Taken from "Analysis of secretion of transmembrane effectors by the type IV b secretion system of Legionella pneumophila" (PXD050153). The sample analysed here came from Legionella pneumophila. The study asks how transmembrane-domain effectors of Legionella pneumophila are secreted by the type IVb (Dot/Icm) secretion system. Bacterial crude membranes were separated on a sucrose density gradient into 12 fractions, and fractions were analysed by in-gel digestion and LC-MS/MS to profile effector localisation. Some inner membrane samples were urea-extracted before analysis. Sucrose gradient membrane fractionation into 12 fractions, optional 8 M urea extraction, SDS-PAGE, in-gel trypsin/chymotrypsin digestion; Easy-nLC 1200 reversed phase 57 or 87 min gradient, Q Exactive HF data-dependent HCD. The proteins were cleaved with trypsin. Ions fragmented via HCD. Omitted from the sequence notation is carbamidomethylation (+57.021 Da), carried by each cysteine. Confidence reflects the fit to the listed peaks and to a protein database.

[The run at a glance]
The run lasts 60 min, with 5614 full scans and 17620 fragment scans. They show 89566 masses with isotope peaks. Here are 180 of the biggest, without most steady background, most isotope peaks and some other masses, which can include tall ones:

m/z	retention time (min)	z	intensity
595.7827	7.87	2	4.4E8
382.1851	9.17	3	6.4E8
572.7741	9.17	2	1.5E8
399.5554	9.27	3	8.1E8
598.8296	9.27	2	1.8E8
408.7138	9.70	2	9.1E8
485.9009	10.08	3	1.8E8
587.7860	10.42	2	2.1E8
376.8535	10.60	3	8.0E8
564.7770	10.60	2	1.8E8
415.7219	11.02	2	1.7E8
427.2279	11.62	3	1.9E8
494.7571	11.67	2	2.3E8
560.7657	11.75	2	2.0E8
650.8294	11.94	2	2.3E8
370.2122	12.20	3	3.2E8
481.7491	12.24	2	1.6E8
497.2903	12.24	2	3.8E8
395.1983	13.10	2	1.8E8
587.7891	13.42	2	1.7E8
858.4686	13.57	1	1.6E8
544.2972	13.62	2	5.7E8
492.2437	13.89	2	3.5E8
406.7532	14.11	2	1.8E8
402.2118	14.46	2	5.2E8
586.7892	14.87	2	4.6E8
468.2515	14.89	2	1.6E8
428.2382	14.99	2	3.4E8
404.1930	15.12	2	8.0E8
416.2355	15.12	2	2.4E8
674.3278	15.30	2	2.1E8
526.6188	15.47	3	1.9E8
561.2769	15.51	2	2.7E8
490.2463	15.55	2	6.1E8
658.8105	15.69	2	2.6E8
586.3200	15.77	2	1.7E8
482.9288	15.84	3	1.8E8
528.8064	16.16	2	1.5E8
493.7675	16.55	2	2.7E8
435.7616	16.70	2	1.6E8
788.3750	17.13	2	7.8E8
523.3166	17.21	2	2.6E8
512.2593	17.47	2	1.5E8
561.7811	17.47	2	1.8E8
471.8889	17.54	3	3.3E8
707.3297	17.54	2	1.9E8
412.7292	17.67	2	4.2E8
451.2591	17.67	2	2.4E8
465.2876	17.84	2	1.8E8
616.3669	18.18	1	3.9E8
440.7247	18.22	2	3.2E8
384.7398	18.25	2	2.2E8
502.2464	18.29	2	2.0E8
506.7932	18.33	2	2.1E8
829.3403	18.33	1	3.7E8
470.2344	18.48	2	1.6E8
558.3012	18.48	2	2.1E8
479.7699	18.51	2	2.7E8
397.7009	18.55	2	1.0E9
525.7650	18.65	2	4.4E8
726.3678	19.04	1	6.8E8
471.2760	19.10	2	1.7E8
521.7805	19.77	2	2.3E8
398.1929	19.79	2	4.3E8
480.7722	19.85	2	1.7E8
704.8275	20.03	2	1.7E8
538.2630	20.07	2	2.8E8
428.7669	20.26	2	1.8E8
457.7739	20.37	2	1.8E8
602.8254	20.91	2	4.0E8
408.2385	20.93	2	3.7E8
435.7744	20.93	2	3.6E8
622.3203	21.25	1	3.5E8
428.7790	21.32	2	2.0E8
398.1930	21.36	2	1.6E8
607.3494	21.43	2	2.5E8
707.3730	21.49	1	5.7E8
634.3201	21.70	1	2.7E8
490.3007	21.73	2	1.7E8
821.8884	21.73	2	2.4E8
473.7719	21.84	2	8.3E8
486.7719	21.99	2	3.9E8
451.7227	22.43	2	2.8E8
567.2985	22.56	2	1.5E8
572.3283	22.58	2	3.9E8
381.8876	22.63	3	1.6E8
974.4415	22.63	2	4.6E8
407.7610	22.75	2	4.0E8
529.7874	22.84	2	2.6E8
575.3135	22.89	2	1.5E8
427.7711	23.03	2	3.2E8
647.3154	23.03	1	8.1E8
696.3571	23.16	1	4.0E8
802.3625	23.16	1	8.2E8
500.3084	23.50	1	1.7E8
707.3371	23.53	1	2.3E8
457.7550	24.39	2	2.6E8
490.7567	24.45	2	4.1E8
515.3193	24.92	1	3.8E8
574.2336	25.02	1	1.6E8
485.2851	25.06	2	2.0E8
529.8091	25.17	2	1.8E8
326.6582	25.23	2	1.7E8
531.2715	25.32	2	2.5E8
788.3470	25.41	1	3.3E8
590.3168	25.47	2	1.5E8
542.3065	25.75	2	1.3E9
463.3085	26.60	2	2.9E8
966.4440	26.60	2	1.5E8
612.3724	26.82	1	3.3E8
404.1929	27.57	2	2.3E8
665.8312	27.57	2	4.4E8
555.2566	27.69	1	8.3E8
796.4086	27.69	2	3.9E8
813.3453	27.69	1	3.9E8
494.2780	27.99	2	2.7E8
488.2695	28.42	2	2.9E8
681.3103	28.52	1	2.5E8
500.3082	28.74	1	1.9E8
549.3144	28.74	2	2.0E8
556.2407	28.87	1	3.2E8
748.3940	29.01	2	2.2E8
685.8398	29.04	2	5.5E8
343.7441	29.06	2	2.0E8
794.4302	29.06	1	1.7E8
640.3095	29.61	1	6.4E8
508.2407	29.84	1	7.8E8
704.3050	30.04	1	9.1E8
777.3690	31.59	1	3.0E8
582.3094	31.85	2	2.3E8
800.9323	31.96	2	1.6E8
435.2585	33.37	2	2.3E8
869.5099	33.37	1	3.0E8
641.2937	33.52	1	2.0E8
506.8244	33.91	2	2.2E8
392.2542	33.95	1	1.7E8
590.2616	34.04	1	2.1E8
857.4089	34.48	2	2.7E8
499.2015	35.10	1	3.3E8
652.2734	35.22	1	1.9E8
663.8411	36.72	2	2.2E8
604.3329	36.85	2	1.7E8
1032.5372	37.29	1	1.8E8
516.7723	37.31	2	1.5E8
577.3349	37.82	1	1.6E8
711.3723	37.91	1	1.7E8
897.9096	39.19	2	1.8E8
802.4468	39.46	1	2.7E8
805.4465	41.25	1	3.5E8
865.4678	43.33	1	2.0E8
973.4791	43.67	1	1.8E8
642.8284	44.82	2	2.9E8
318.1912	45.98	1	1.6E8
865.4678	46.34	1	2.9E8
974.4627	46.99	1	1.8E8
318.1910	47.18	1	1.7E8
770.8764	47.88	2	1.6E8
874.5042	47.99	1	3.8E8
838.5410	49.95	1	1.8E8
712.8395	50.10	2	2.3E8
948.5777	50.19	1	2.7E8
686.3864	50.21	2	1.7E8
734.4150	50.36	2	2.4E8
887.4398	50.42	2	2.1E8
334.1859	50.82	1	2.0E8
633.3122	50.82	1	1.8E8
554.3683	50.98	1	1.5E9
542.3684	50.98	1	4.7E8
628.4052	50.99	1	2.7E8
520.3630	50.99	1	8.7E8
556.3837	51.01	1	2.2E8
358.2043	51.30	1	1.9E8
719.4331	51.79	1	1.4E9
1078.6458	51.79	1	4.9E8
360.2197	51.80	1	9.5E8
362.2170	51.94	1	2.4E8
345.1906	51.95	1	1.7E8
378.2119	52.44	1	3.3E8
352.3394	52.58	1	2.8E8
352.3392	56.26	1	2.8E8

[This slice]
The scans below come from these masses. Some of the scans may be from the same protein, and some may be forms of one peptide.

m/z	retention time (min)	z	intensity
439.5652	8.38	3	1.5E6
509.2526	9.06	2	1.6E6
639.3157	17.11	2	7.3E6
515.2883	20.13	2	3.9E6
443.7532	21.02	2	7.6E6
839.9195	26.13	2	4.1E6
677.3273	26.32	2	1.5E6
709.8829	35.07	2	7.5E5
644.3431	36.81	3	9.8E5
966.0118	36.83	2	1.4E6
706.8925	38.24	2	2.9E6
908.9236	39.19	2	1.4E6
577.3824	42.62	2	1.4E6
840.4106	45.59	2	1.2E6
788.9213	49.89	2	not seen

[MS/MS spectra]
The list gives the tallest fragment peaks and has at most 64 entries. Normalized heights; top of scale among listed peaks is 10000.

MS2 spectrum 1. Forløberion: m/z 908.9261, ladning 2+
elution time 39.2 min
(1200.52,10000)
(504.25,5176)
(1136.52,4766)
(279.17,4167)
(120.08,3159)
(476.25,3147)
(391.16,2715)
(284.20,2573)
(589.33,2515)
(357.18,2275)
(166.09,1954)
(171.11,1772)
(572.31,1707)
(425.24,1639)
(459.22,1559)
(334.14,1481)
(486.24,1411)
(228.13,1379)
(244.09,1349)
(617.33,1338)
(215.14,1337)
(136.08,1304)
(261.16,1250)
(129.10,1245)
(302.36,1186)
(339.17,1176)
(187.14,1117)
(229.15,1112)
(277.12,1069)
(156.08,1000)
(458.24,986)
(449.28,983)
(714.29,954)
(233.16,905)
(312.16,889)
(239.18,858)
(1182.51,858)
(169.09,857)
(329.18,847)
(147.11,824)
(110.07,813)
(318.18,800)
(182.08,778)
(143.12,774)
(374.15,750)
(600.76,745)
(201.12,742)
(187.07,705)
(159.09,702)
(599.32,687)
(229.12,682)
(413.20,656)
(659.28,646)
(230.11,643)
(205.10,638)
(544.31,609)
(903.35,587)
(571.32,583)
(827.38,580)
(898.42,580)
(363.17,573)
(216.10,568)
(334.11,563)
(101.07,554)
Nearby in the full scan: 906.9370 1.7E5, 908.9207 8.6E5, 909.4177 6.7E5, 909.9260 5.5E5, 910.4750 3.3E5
Interpretation: LGGEFIPSLDEGDIAM(+15.99)H - 0.99
Interpreted peaks: 110.07 -> Imm-H, 120.08 -> Imm-F, 143.12 -> a2+, 156.08 -> y1+, 171.11 -> b2+, 228.13 -> b3+, 244.09 -> int. GGE, 329.18 -> a4+, 334.14 -> int. GEF, 339.17 -> b4-H2O+, 357.18 -> b4+, 374.15 -> y3+, 391.16 -> int. GGEF, 413.20 -> int. PSLD, 476.25 -> a5+, 486.24 -> b5-H2O+, 504.25 -> b5+, 589.33 -> a6+, 599.32 -> b6-H2O+, 600.76 -> y11++, 617.33 -> b6+, 659.28 -> y6+, 903.35 -> y8+, 1136.52 -> y11-CH4SO+, 1182.51 -> y11-H2O+, 1200.52 -> y11+

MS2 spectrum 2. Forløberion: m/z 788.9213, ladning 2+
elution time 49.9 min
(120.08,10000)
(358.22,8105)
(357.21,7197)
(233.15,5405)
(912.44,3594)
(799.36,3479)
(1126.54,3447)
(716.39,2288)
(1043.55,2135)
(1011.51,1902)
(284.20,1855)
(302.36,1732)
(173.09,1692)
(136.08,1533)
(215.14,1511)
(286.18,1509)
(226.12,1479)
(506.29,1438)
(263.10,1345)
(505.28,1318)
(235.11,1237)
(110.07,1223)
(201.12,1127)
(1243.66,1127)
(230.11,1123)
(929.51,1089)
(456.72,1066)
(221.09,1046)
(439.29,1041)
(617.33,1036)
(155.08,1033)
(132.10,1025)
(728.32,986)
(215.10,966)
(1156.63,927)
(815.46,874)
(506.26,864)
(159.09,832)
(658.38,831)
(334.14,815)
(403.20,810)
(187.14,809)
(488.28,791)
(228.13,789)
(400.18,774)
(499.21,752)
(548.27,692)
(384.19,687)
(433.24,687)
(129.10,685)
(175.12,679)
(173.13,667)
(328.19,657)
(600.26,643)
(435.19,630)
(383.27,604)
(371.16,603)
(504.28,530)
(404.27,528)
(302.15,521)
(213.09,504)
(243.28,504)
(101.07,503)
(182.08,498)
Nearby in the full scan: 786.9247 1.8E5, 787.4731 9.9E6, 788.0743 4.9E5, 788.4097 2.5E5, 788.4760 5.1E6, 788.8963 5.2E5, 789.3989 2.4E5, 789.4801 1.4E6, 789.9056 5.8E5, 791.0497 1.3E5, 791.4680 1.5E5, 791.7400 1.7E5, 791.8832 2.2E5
Interpretation: YGLSLNNVVEALER - 0.90
Interpreted peaks: 136.08 -> Imm-Y, 175.12 -> y1+, 221.09 -> b2+, 403.20 -> b4-H2O+, 488.28 -> y4+, 617.33 -> y5+, 716.39 -> y6+, 815.46 -> y7+, 929.51 -> y8+, 1043.55 -> y9+, 1156.63 -> y10+, 1243.66 -> y11+

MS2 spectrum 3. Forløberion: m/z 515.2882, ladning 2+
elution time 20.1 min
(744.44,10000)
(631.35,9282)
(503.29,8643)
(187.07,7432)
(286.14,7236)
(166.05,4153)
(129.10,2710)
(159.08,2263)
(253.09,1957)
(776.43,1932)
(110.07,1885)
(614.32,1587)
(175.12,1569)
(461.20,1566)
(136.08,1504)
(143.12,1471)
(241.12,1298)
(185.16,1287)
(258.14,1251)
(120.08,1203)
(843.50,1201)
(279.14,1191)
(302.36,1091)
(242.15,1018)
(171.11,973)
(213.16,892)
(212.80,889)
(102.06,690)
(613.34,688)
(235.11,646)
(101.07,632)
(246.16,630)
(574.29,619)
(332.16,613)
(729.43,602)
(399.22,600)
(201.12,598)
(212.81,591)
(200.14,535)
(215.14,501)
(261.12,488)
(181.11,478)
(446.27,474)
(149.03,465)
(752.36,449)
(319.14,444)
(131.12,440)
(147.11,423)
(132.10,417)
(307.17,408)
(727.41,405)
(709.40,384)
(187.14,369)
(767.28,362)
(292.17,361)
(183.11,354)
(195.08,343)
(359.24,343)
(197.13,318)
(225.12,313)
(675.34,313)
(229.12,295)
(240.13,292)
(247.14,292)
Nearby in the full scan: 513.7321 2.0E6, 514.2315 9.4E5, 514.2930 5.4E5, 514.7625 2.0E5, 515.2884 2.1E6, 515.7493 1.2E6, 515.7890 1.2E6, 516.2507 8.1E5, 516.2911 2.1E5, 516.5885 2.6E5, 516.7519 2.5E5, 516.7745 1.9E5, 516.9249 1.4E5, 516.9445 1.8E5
Interpretation: DAVLQGSLAR - 0.99
Interpreted peaks: 101.07 -> Imm-Q, 143.12 -> int. AV-CO, 159.08 -> a2+, 171.11 -> int. AV, 175.12 -> y1+, 183.11 -> int. SL-H2O, 185.16 -> int. VL-CO, 187.07 -> b2+, 201.12 -> int. SL, 213.16 -> int. VL, 242.15 -> int. LQ, 246.16 -> y2+, 258.14 -> a3+, 286.14 -> b3+, 307.17 -> y6-H2O++, 359.24 -> y3+, 399.22 -> b4+, 446.27 -> y4+, 503.29 -> y5+, 613.34 -> y6-H2O+, 614.32 -> y6-NH3+, 631.35 -> y6+, 727.41 -> y7-NH3+, 744.44 -> y7+, 843.50 -> y8+

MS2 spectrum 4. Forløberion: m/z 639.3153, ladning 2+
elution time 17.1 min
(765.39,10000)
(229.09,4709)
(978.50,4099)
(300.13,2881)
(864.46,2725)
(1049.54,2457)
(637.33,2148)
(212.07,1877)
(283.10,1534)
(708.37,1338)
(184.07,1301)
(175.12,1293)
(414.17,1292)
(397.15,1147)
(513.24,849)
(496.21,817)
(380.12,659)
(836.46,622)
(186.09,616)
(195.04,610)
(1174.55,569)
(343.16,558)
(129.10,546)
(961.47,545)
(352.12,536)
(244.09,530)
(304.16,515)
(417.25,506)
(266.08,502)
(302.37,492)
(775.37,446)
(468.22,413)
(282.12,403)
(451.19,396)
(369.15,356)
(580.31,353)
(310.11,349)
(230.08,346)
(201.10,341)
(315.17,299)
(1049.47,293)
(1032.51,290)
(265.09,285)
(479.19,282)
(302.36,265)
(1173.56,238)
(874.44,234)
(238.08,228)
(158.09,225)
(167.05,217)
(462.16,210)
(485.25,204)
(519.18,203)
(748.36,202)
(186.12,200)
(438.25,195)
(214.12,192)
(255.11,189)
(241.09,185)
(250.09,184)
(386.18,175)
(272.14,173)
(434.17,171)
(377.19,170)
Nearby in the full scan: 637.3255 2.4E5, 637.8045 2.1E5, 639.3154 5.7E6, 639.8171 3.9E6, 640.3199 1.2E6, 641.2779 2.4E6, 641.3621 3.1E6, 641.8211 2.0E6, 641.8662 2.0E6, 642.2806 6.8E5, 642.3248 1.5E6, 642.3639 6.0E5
Interpretation: NNANVGAGYIER - 0.99
Interpreted peaks: 158.09 -> y1-NH3+, 175.12 -> y1+, 186.09 -> int. NA, 186.12 -> int. NV-CO, 201.10 -> a2+, 212.07 -> b2-NH3+, 214.12 -> int. NV, 229.09 -> b2+, 272.14 -> a3+, 282.12 -> b3-H2O+, 283.10 -> b3-NH3+, 300.13 -> b3+, 304.16 -> y2+, 386.18 -> a4+, 397.15 -> b4-NH3+, 414.17 -> b4+, 417.25 -> y3+, 485.25 -> a5+, 496.21 -> b5-NH3+, 513.24 -> b5+, 580.31 -> y4+, 637.33 -> y5+, 708.37 -> y6+, 748.36 -> y7-NH3+, 765.39 -> y7+, 864.46 -> y8+, 961.47 -> y9-NH3+, 978.50 -> y9+, 1032.51 -> y10-NH3+, 1049.54 -> y10+

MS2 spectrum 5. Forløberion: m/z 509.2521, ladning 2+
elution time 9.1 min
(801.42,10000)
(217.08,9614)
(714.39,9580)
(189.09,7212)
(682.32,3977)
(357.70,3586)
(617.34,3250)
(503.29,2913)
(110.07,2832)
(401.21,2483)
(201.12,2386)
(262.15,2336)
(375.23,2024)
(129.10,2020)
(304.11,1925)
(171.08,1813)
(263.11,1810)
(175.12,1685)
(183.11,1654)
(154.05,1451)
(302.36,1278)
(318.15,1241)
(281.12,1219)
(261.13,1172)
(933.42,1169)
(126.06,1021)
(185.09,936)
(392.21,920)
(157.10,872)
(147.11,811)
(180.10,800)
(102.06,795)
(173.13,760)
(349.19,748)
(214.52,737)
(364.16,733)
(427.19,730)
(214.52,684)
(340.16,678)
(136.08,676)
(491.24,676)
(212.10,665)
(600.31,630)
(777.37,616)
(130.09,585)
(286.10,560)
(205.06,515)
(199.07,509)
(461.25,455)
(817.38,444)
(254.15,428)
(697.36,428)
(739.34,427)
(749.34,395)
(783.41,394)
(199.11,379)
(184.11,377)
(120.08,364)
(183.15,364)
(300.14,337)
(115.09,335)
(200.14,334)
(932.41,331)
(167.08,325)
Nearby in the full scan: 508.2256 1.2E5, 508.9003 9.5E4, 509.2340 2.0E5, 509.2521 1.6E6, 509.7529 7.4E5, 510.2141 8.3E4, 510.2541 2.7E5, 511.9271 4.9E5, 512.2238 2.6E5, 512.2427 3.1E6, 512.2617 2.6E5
Interpretation: SESPNQISR - 0.99
Interpreted peaks: 102.06 -> Imm-E, 157.10 -> int. SP-CO, 167.08 -> int. SP-H2O, 173.13 -> int. IS-CO, 175.12 -> y1+, 183.11 -> int. IS-H2O, 184.11 -> int. PN-CO, 185.09 -> int. SP, 189.09 -> a2+, 199.07 -> b2-H2O+, 201.12 -> int. IS, 212.10 -> int. PN, 217.08 -> b2+, 262.15 -> y2+, 286.10 -> b3-H2O+, 304.11 -> b3+, 340.16 -> int. PNQ, 349.19 -> y6-NH3++, 357.70 -> y6++, 375.23 -> y3+, 392.21 -> y7-H2O++, 401.21 -> y7++, 427.19 -> int. SPNQ, 503.29 -> y4+, 600.31 -> y5-NH3+, 617.34 -> y5+, 697.36 -> y6-NH3+, 714.39 -> y6+, 783.41 -> y7-H2O+, 801.42 -> y7+

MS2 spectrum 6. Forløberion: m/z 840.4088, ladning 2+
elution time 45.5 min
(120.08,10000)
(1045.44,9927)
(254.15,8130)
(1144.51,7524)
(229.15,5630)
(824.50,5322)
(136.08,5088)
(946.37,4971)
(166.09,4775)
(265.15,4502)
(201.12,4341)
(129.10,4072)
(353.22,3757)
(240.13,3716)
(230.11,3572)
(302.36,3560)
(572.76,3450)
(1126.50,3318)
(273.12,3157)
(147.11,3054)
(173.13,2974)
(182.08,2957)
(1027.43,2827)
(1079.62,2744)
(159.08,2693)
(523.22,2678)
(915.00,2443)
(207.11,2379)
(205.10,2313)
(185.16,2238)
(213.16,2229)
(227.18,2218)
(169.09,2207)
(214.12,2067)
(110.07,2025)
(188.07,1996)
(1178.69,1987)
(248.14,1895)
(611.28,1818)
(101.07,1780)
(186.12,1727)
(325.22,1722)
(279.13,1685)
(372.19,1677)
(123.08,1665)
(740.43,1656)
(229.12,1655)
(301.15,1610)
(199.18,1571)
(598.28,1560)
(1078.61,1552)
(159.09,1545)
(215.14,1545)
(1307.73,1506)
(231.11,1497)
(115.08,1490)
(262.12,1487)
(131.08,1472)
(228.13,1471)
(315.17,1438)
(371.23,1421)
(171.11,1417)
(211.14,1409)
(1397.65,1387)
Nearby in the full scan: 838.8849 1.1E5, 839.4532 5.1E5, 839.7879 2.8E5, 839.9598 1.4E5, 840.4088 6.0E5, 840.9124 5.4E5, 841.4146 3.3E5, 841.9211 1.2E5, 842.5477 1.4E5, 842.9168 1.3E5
Interpretation: TGAATENGDEVVLGTVF - 0.99
Interpreted peaks: 120.08 -> Imm-F, 131.08 -> a2+, 159.08 -> b2+, 166.09 -> y1+, 230.11 -> b3+, 265.15 -> y2+, 301.15 -> b4+, 371.23 -> int. VLGT, 946.37 -> b10+, 1027.43 -> b11-H2O+, 1045.44 -> b11+, 1126.50 -> b12-H2O+, 1144.51 -> b12+, 1397.65 -> b15-H2O+

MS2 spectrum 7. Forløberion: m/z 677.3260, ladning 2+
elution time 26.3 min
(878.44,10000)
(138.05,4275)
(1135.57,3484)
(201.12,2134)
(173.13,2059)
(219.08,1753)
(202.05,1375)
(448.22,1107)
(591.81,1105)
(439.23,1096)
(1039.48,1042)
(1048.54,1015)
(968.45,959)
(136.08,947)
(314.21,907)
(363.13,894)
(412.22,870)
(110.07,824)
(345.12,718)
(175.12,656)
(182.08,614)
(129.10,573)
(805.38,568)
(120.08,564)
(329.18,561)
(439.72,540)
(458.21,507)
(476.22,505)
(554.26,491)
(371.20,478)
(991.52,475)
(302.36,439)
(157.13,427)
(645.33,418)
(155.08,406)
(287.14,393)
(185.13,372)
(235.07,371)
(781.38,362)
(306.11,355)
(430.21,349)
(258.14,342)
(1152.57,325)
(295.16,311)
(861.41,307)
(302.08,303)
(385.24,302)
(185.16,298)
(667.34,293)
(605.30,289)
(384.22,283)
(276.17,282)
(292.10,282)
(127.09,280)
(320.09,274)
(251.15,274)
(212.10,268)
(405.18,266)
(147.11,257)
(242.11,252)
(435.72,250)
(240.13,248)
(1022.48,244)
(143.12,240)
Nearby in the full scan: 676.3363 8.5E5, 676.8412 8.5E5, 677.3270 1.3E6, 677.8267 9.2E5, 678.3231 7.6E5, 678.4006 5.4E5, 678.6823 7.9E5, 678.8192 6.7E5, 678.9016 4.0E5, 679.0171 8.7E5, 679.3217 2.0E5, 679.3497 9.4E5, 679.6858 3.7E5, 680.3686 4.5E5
Interpretation: AM(+15.99)SGLPNLDYTR - 0.99
Interpreted peaks: 136.08 -> Imm-Y, 155.08 -> b2-CH4SO+, 175.12 -> y1+, 212.10 -> int. PN, 219.08 -> b2+, 235.07 -> int. M(+15.99)S, 240.13 -> int. SGL-H2O, 242.11 -> b3-CH4SO+, 258.14 -> int. SGL, 276.17 -> y2+, 292.10 -> int. M(+15.99)SG, 306.11 -> b3+, 345.12 -> b4-H2O+, 363.13 -> b4+, 405.18 -> int. M(+15.99)SGL, 412.22 -> b5-CH4SO+, 439.23 -> y3+, 439.72 -> y7++, 448.22 -> a5+, 458.21 -> b5-H2O+, 476.22 -> b5+, 554.26 -> y4+, 645.33 -> parent-CH4SO++, 667.34 -> y5+, 781.38 -> y6+, 861.41 -> y7-NH3+, 878.44 -> y7+, 991.52 -> y8+, 1048.54 -> y9+, 1135.57 -> y10+

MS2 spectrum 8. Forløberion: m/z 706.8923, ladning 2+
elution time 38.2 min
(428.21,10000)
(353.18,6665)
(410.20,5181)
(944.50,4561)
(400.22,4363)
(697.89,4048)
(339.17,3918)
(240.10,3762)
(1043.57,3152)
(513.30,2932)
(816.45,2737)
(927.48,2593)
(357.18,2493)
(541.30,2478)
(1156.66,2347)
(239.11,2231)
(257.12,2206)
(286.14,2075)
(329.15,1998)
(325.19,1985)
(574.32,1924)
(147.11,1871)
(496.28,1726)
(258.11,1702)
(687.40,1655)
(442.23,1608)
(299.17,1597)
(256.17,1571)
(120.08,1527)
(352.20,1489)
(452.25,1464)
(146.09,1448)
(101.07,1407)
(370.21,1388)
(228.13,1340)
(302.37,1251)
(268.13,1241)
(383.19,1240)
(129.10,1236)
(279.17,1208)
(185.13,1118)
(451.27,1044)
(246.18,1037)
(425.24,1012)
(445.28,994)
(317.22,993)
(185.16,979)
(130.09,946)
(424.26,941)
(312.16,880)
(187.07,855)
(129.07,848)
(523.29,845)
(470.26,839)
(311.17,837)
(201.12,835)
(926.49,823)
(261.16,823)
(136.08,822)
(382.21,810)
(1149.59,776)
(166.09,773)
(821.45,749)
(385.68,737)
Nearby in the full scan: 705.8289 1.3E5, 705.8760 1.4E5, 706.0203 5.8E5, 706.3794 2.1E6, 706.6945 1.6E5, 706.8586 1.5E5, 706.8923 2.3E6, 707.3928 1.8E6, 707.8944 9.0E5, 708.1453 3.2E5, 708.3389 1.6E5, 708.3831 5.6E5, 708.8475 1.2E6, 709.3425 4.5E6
Interpretation: QQLVQEIEQAVK - 0.99
Interpreted peaks: 101.07 -> a1+, 129.10 -> y1-H2O+, 130.09 -> y1-NH3+, 147.11 -> y1+, 228.13 -> int. VQ, 239.11 -> b2-H2O+, 240.10 -> b2-NH3+, 246.18 -> y2+, 257.12 -> b2+, 258.11 -> int. QE, 299.17 -> int. QAV, 317.22 -> y3+, 329.15 -> int. EQA, 339.17 -> int. VQE-H2O, 352.20 -> b3-H2O+, 353.18 -> b3-NH3+, 357.18 -> int. VQE, 370.21 -> b3+, 428.21 -> int. EQAV, 442.23 -> int. IEQA, 445.28 -> y4+, 451.27 -> b4-H2O+, 452.25 -> b4-NH3+, 470.26 -> int. LVQE, 574.32 -> y5+, 687.40 -> y6+, 697.89 -> parent-H2O++, 816.45 -> y7+, 821.45 -> b7-H2O+, 926.49 -> y8-H2O+, 927.48 -> y8-NH3+, 944.50 -> y8+, 1043.57 -> y9+, 1149.59 -> b10-H2O+, 1156.66 -> y10+

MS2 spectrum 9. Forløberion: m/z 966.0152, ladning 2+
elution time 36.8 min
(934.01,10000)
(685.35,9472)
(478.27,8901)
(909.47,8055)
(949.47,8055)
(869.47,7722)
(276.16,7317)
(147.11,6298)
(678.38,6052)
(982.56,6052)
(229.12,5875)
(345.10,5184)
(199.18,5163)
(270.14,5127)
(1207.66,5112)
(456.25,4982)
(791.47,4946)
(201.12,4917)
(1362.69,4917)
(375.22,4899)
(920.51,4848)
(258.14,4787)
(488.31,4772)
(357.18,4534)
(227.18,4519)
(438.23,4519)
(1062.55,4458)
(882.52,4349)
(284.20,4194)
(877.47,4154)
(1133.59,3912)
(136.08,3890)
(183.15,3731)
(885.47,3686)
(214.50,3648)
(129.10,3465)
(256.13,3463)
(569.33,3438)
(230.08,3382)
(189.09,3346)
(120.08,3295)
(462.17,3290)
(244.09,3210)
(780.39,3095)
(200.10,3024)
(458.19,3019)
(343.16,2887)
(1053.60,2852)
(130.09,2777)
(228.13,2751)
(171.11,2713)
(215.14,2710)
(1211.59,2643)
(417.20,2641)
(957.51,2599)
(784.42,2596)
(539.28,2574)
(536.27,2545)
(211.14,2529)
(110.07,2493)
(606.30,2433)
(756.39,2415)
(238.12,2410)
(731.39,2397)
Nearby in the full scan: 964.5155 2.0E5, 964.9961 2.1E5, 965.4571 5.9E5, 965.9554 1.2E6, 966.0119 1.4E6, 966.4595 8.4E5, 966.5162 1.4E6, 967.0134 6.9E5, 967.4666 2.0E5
Interpretation: IPGTSLTQAIAM(+15.99)QDLVEK - 0.99
Interpreted peaks: 129.10 -> y1-H2O+, 130.09 -> y1-NH3+, 147.11 -> y1+, 183.15 -> a2+, 211.14 -> b2+, 238.12 -> int. PGT-H2O, 256.13 -> int. PGT, 258.14 -> y2-H2O+, 276.16 -> y2+, 343.16 -> int. PGTS, 357.18 -> int. QDL, 375.22 -> y3+, 438.23 -> b5-H2O+, 456.25 -> b5+, 462.17 -> int. AM(+15.99)QD, 488.31 -> y4+, 569.33 -> b6+, 731.39 -> y6+, 869.47 -> b9+, 877.47 -> y17-CH4SO++, 885.47 -> y8-CH4SO+, 909.47 -> y17++, 934.01 -> parent-CH4SO++, 949.47 -> y8+, 957.51 -> parent-NH3++, 982.56 -> b10+, 1053.60 -> b11+, 1062.55 -> y9+, 1133.59 -> y10+, 1362.69 -> y12+

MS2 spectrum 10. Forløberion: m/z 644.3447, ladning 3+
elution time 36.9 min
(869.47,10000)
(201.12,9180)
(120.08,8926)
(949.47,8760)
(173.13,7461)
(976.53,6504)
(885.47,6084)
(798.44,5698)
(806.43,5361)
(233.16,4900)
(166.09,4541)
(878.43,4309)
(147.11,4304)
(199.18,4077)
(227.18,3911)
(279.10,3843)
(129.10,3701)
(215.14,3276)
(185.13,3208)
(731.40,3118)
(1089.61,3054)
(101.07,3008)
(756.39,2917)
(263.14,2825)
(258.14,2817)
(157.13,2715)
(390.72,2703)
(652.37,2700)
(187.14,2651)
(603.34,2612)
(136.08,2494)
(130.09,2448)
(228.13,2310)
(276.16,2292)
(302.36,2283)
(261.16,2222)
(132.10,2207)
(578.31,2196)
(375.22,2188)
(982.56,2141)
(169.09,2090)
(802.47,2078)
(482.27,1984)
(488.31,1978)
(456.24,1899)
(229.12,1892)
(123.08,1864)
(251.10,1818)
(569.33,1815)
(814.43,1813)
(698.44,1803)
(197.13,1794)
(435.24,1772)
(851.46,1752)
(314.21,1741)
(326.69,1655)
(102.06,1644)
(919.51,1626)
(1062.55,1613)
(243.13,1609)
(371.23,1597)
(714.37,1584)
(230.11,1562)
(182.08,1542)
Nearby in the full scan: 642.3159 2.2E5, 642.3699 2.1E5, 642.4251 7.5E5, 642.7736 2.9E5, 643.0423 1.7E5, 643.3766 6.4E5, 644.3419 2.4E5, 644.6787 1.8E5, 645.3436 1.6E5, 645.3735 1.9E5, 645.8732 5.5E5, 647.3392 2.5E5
Same neutral mass as scan 9, at another charge and at about the same time. Recurring here: that scan's b10+, y1+, y2+, y3+, y4+, y6+, y8+ and y9+.
Interpretation: IPGTSLTQAIAM(+15.99)QDLVEK - 0.99
Interpreted peaks: 101.07 -> Imm-Q, 102.06 -> Imm-E, 129.10 -> y1-H2O+, 130.09 -> y1-NH3+, 147.11 -> y1+, 258.14 -> y2-H2O+, 276.16 -> y2+, 375.22 -> y3+, 456.24 -> b5+, 488.31 -> y4+, 569.33 -> b6+, 603.34 -> y5+, 652.37 -> b7-H2O+, 714.37 -> y6-NH3+, 731.40 -> y6+, 798.44 -> b8+, 814.43 -> y7-CH4SO+, 851.46 -> b9-H2O+, 869.47 -> b9+, 878.43 -> y7+, 885.47 -> y8-CH4SO+, 949.47 -> y8+, 982.56 -> b10+, 1062.55 -> y9+

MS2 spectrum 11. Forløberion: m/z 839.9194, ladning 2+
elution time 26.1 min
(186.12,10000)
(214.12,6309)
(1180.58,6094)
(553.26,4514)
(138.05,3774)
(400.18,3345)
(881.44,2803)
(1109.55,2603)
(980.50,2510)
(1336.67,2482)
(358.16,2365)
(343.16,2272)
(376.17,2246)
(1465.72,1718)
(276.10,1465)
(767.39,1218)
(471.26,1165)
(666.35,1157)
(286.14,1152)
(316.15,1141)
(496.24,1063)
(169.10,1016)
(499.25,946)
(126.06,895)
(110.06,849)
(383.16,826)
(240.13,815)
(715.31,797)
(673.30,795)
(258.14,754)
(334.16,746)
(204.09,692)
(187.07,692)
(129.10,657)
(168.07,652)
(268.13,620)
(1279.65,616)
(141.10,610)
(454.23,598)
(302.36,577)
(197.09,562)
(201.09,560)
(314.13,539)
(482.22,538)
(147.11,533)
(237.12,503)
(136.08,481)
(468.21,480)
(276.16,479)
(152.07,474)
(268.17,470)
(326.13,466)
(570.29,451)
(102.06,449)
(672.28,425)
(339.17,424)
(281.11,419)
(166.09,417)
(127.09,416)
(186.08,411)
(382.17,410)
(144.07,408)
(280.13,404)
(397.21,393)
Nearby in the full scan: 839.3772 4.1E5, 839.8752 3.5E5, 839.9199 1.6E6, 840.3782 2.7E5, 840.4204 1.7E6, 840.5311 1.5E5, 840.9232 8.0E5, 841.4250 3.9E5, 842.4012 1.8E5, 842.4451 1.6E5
Interpretation: NVEGVAEVNTIGGYEK - 0.99
Interpreted peaks: 102.06 -> Imm-E, 129.10 -> y1-H2O+, 136.08 -> Imm-Y, 147.11 -> y1+, 186.12 -> a2+, 187.07 -> int. EG, 197.09 -> b2-NH3+, 201.09 -> int. AE, 214.12 -> b2+, 258.14 -> y2-H2O+, 268.13 -> int. VEG-H2O, 276.16 -> y2+, 286.14 -> int. VEG, 326.13 -> b3-NH3+, 343.16 -> b3+, 382.17 -> b4-H2O+, 383.16 -> b4-NH3+, 400.18 -> b4+, 471.26 -> a5+, 482.22 -> b5-NH3+, 496.24 -> y4+, 499.25 -> b5+, 553.26 -> y5+, 570.29 -> b6+, 666.35 -> y6+, 767.39 -> y7+, 881.44 -> y8+, 980.50 -> y9+, 1109.55 -> y10+, 1180.58 -> y11+, 1279.65 -> y12+, 1336.67 -> y13+, 1465.72 -> y14+

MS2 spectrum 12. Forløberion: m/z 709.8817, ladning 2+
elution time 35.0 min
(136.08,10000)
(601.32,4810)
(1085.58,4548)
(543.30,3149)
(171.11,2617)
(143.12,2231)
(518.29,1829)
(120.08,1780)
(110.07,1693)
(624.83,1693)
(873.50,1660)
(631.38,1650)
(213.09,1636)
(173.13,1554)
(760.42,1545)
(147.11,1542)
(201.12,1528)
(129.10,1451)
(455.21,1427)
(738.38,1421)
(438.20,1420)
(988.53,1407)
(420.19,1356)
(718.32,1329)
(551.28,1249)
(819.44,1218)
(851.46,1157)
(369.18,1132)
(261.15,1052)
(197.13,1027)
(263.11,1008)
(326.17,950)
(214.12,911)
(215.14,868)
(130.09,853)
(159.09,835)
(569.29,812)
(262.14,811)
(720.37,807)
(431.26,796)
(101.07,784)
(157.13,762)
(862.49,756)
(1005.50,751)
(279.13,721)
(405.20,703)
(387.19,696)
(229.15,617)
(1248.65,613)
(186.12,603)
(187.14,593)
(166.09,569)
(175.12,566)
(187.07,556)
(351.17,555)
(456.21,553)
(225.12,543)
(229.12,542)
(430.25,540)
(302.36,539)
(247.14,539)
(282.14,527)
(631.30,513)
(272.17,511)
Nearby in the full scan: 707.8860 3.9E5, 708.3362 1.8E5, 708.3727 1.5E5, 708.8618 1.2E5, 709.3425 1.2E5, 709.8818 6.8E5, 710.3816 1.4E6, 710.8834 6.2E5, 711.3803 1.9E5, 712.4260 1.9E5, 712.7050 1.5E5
Interpretation: AVYPDLEISGIGGK - 0.99
Interpreted peaks: 129.10 -> y1-H2O+, 130.09 -> y1-NH3+, 136.08 -> Imm-Y, 143.12 -> a2+, 147.11 -> y1+, 171.11 -> b2+, 173.13 -> int. IS-CO, 186.12 -> y2-H2O+, 201.12 -> int. IS, 213.09 -> int. PD, 229.12 -> int. DL, 261.15 -> y3+, 326.17 -> int. PDL, 387.19 -> int. EISG, 431.26 -> y5+, 455.21 -> int. PDLE, 518.29 -> y6+, 543.30 -> y11++, 624.83 -> y12++, 631.38 -> y7+, 760.42 -> y8+, 873.50 -> y9+, 988.53 -> y10+, 1085.58 -> y11+, 1248.65 -> y12+

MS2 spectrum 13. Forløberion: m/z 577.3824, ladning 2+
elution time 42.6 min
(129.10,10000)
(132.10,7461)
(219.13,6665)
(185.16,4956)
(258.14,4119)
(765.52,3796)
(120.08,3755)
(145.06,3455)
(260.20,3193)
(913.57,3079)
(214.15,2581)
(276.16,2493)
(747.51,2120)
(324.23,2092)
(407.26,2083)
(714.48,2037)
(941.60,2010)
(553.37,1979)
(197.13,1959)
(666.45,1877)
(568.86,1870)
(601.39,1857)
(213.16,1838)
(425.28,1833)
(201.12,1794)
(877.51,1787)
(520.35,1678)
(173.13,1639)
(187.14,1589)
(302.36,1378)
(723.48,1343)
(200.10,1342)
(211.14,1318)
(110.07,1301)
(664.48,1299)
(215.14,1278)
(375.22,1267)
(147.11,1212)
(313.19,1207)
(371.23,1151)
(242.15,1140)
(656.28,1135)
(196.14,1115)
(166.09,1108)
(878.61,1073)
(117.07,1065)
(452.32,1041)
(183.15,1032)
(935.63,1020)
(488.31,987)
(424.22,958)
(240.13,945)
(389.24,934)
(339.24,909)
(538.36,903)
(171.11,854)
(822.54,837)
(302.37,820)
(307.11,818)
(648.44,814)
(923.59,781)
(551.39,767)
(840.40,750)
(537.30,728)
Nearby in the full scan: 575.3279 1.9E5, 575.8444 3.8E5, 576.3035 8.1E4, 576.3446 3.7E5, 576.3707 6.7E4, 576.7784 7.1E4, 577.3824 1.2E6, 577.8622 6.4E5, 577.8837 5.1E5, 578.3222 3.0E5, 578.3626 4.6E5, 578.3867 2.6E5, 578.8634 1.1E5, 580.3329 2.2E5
Interpretation: LVKPILTIGSL - 0.99
Interpreted peaks: 132.10 -> y1+, 185.16 -> a2+, 201.12 -> y2-H2O+, 213.16 -> b2+, 219.13 -> y2+, 258.14 -> y3-H2O+, 276.16 -> y3+, 324.23 -> b3-NH3+, 339.24 -> int. KPI, 371.23 -> y4-H2O+, 389.24 -> y4+, 425.28 -> int. PILT, 452.32 -> int. KPIL, 538.36 -> int. PILTI, 551.39 -> b5+, 664.48 -> b6+, 747.51 -> b7-H2O+, 765.52 -> b7+, 878.61 -> b8+, 923.59 -> y9-H2O+, 935.63 -> b9+, 941.60 -> y9+

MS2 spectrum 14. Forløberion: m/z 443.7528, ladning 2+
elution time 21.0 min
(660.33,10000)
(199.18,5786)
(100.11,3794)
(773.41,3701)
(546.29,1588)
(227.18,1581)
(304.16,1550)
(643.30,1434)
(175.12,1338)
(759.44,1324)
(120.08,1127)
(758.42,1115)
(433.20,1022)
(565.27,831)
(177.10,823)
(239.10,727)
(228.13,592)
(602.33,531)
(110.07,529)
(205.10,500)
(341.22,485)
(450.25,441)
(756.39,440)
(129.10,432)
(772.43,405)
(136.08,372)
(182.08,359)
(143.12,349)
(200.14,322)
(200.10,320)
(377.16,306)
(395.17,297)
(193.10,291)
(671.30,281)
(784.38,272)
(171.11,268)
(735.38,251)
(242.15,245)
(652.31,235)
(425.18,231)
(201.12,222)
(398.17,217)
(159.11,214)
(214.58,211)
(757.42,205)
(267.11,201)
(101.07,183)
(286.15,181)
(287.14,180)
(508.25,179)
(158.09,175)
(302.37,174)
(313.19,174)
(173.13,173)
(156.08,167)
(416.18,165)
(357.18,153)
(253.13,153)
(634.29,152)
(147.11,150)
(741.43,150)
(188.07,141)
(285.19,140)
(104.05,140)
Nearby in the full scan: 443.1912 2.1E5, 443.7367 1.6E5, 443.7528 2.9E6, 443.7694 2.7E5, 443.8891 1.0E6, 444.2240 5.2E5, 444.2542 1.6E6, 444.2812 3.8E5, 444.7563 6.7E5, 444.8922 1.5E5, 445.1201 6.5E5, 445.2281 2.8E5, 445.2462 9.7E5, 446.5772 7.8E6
Interpretation: ILNLEER - 0.99
Interpreted peaks: 158.09 -> y1-NH3+, 175.12 -> y1+, 199.18 -> a2+, 200.14 -> int. LN-CO, 227.18 -> b2+, 228.13 -> int. LN, 286.15 -> y2-H2O+, 287.14 -> y2-NH3+, 304.16 -> y2+, 341.22 -> b3+, 357.18 -> int. NLE, 416.18 -> y3-NH3+, 433.20 -> y3+, 546.29 -> y4+, 643.30 -> y5-NH3+, 660.33 -> y5+, 756.39 -> y6-NH3+, 773.41 -> y6+

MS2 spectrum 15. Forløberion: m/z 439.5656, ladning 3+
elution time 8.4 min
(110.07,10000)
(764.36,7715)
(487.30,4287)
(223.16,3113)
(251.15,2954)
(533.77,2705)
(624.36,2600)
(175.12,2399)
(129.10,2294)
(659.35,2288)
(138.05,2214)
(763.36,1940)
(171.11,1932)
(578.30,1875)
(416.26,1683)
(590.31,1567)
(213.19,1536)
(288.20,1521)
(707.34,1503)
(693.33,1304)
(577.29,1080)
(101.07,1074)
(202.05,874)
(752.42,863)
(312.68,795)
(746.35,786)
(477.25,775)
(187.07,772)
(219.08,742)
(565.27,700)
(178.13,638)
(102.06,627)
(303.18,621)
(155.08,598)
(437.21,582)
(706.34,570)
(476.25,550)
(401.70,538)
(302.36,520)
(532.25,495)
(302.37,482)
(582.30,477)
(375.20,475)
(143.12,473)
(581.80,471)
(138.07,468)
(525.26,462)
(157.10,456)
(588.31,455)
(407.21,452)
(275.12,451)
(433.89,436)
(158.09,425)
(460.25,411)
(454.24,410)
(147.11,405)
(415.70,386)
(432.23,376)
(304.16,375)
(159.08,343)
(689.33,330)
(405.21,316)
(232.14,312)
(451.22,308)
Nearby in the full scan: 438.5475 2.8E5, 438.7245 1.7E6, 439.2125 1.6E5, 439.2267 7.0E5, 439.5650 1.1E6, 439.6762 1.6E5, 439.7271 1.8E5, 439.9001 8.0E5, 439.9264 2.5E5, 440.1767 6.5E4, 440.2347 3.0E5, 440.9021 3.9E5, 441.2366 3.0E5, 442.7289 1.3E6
Interpretation: HLGEQQHALQR - 0.99
Interpreted peaks: 101.07 -> Imm-Q, 102.06 -> Imm-E, 110.07 -> Imm-H, 143.12 -> int. LG-CO, 158.09 -> y1-NH3+, 159.08 -> int. GE-CO, 171.11 -> int. LG, 175.12 -> y1+, 187.07 -> int. GE, 223.16 -> a2+, 251.15 -> b2+, 303.18 -> y2+, 312.68 -> y5++, 415.70 -> b7++, 416.26 -> y3+, 432.23 -> y7-NH3++, 433.89 -> parent-NH3+++, 437.21 -> b4+, 451.22 -> b8++, 487.30 -> y4+, 525.26 -> y9-NH3++, 533.77 -> y9++, 565.27 -> b5+, 581.80 -> y10-NH3++, 582.30 -> y10-NH3++ iso1, 590.31 -> y10++, 624.36 -> y5+, 693.33 -> b6+, 752.42 -> y6+

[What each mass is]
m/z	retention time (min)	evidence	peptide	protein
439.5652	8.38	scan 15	HLGEQQHALQR	Cobalt/zinc/cadmium efflux RND transporter, permease protein HelA (Q5ZWS7)
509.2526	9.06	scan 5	SESPNQISR	Cobalt/zinc/cadmium efflux RND transporter, permease protein HelA (Q5ZWS7)
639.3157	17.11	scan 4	NNANVGAGYIER	Cobalt/zinc/cadmium efflux RND transporter, permease protein HelA (Q5ZWS7)
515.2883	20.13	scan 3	DAVLQGSLAR	Cobalt/zinc/cadmium efflux RND transporter, permease protein HelA (Q5ZWS7)
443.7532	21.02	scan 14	ILNLEER	Cobalt/zinc/cadmium efflux RND transporter, permease protein HelA (Q5ZWS7)
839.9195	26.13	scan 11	NVEGVAEVNTIGGYEK	Cobalt/zinc/cadmium efflux RND transporter, permease protein HelA (Q5ZWS7)
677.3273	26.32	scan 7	AM(+15.99)SGLPNLDYTR	Cobalt/zinc/cadmium efflux RND transporter, permease protein HelA (Q5ZWS7)
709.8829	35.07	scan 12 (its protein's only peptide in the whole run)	AVYPDLEISGIGGK	lpxB1 (rests on one peptide)
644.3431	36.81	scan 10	IPGTSLTQAIAM(+15.99)QDLVEK	Cobalt/zinc/cadmium efflux RND transporter, permease protein HelA (Q5ZWS7)
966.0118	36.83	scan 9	IPGTSLTQAIAM(+15.99)QDLVEK	Cobalt/zinc/cadmium efflux RND transporter, permease protein HelA (Q5ZWS7)
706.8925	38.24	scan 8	QQLVQEIEQAVK	Cobalt/zinc/cadmium efflux RND transporter, permease protein HelA (Q5ZWS7)
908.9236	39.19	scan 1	LGGEFIPSLDEGDIAM(+15.99)H	Cobalt/zinc/cadmium efflux RND transporter, permease protein HelA (Q5ZWS7)
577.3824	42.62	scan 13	LVKPILTIGSL	TerC family protein (A0AAN5PG63)
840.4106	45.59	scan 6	TGAATENGDEVVLGTVF	Cobalt/zinc/cadmium efflux RND transporter, permease protein HelA (Q5ZWS7)
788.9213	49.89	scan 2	YGLSLNNVVEALER	Cobalt/zinc/cadmium efflux RND transporter, permease protein HelA (Q5ZWS7)

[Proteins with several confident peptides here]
- Scans 1, 2, 3, 4, 5, 6, 7, 8, 9, 10, 11, 14 and 15: 12 peptides of Cobalt/zinc/cadmium efflux RND transporter, permease protein HelA (lpg1008, Q5ZWS7). These scans cover residues 73-84, 176-191, 205-230, 278-294, 419-436, 557-573, 577-594, 644-655, 814-822 and 968-977 of its 1050 residues.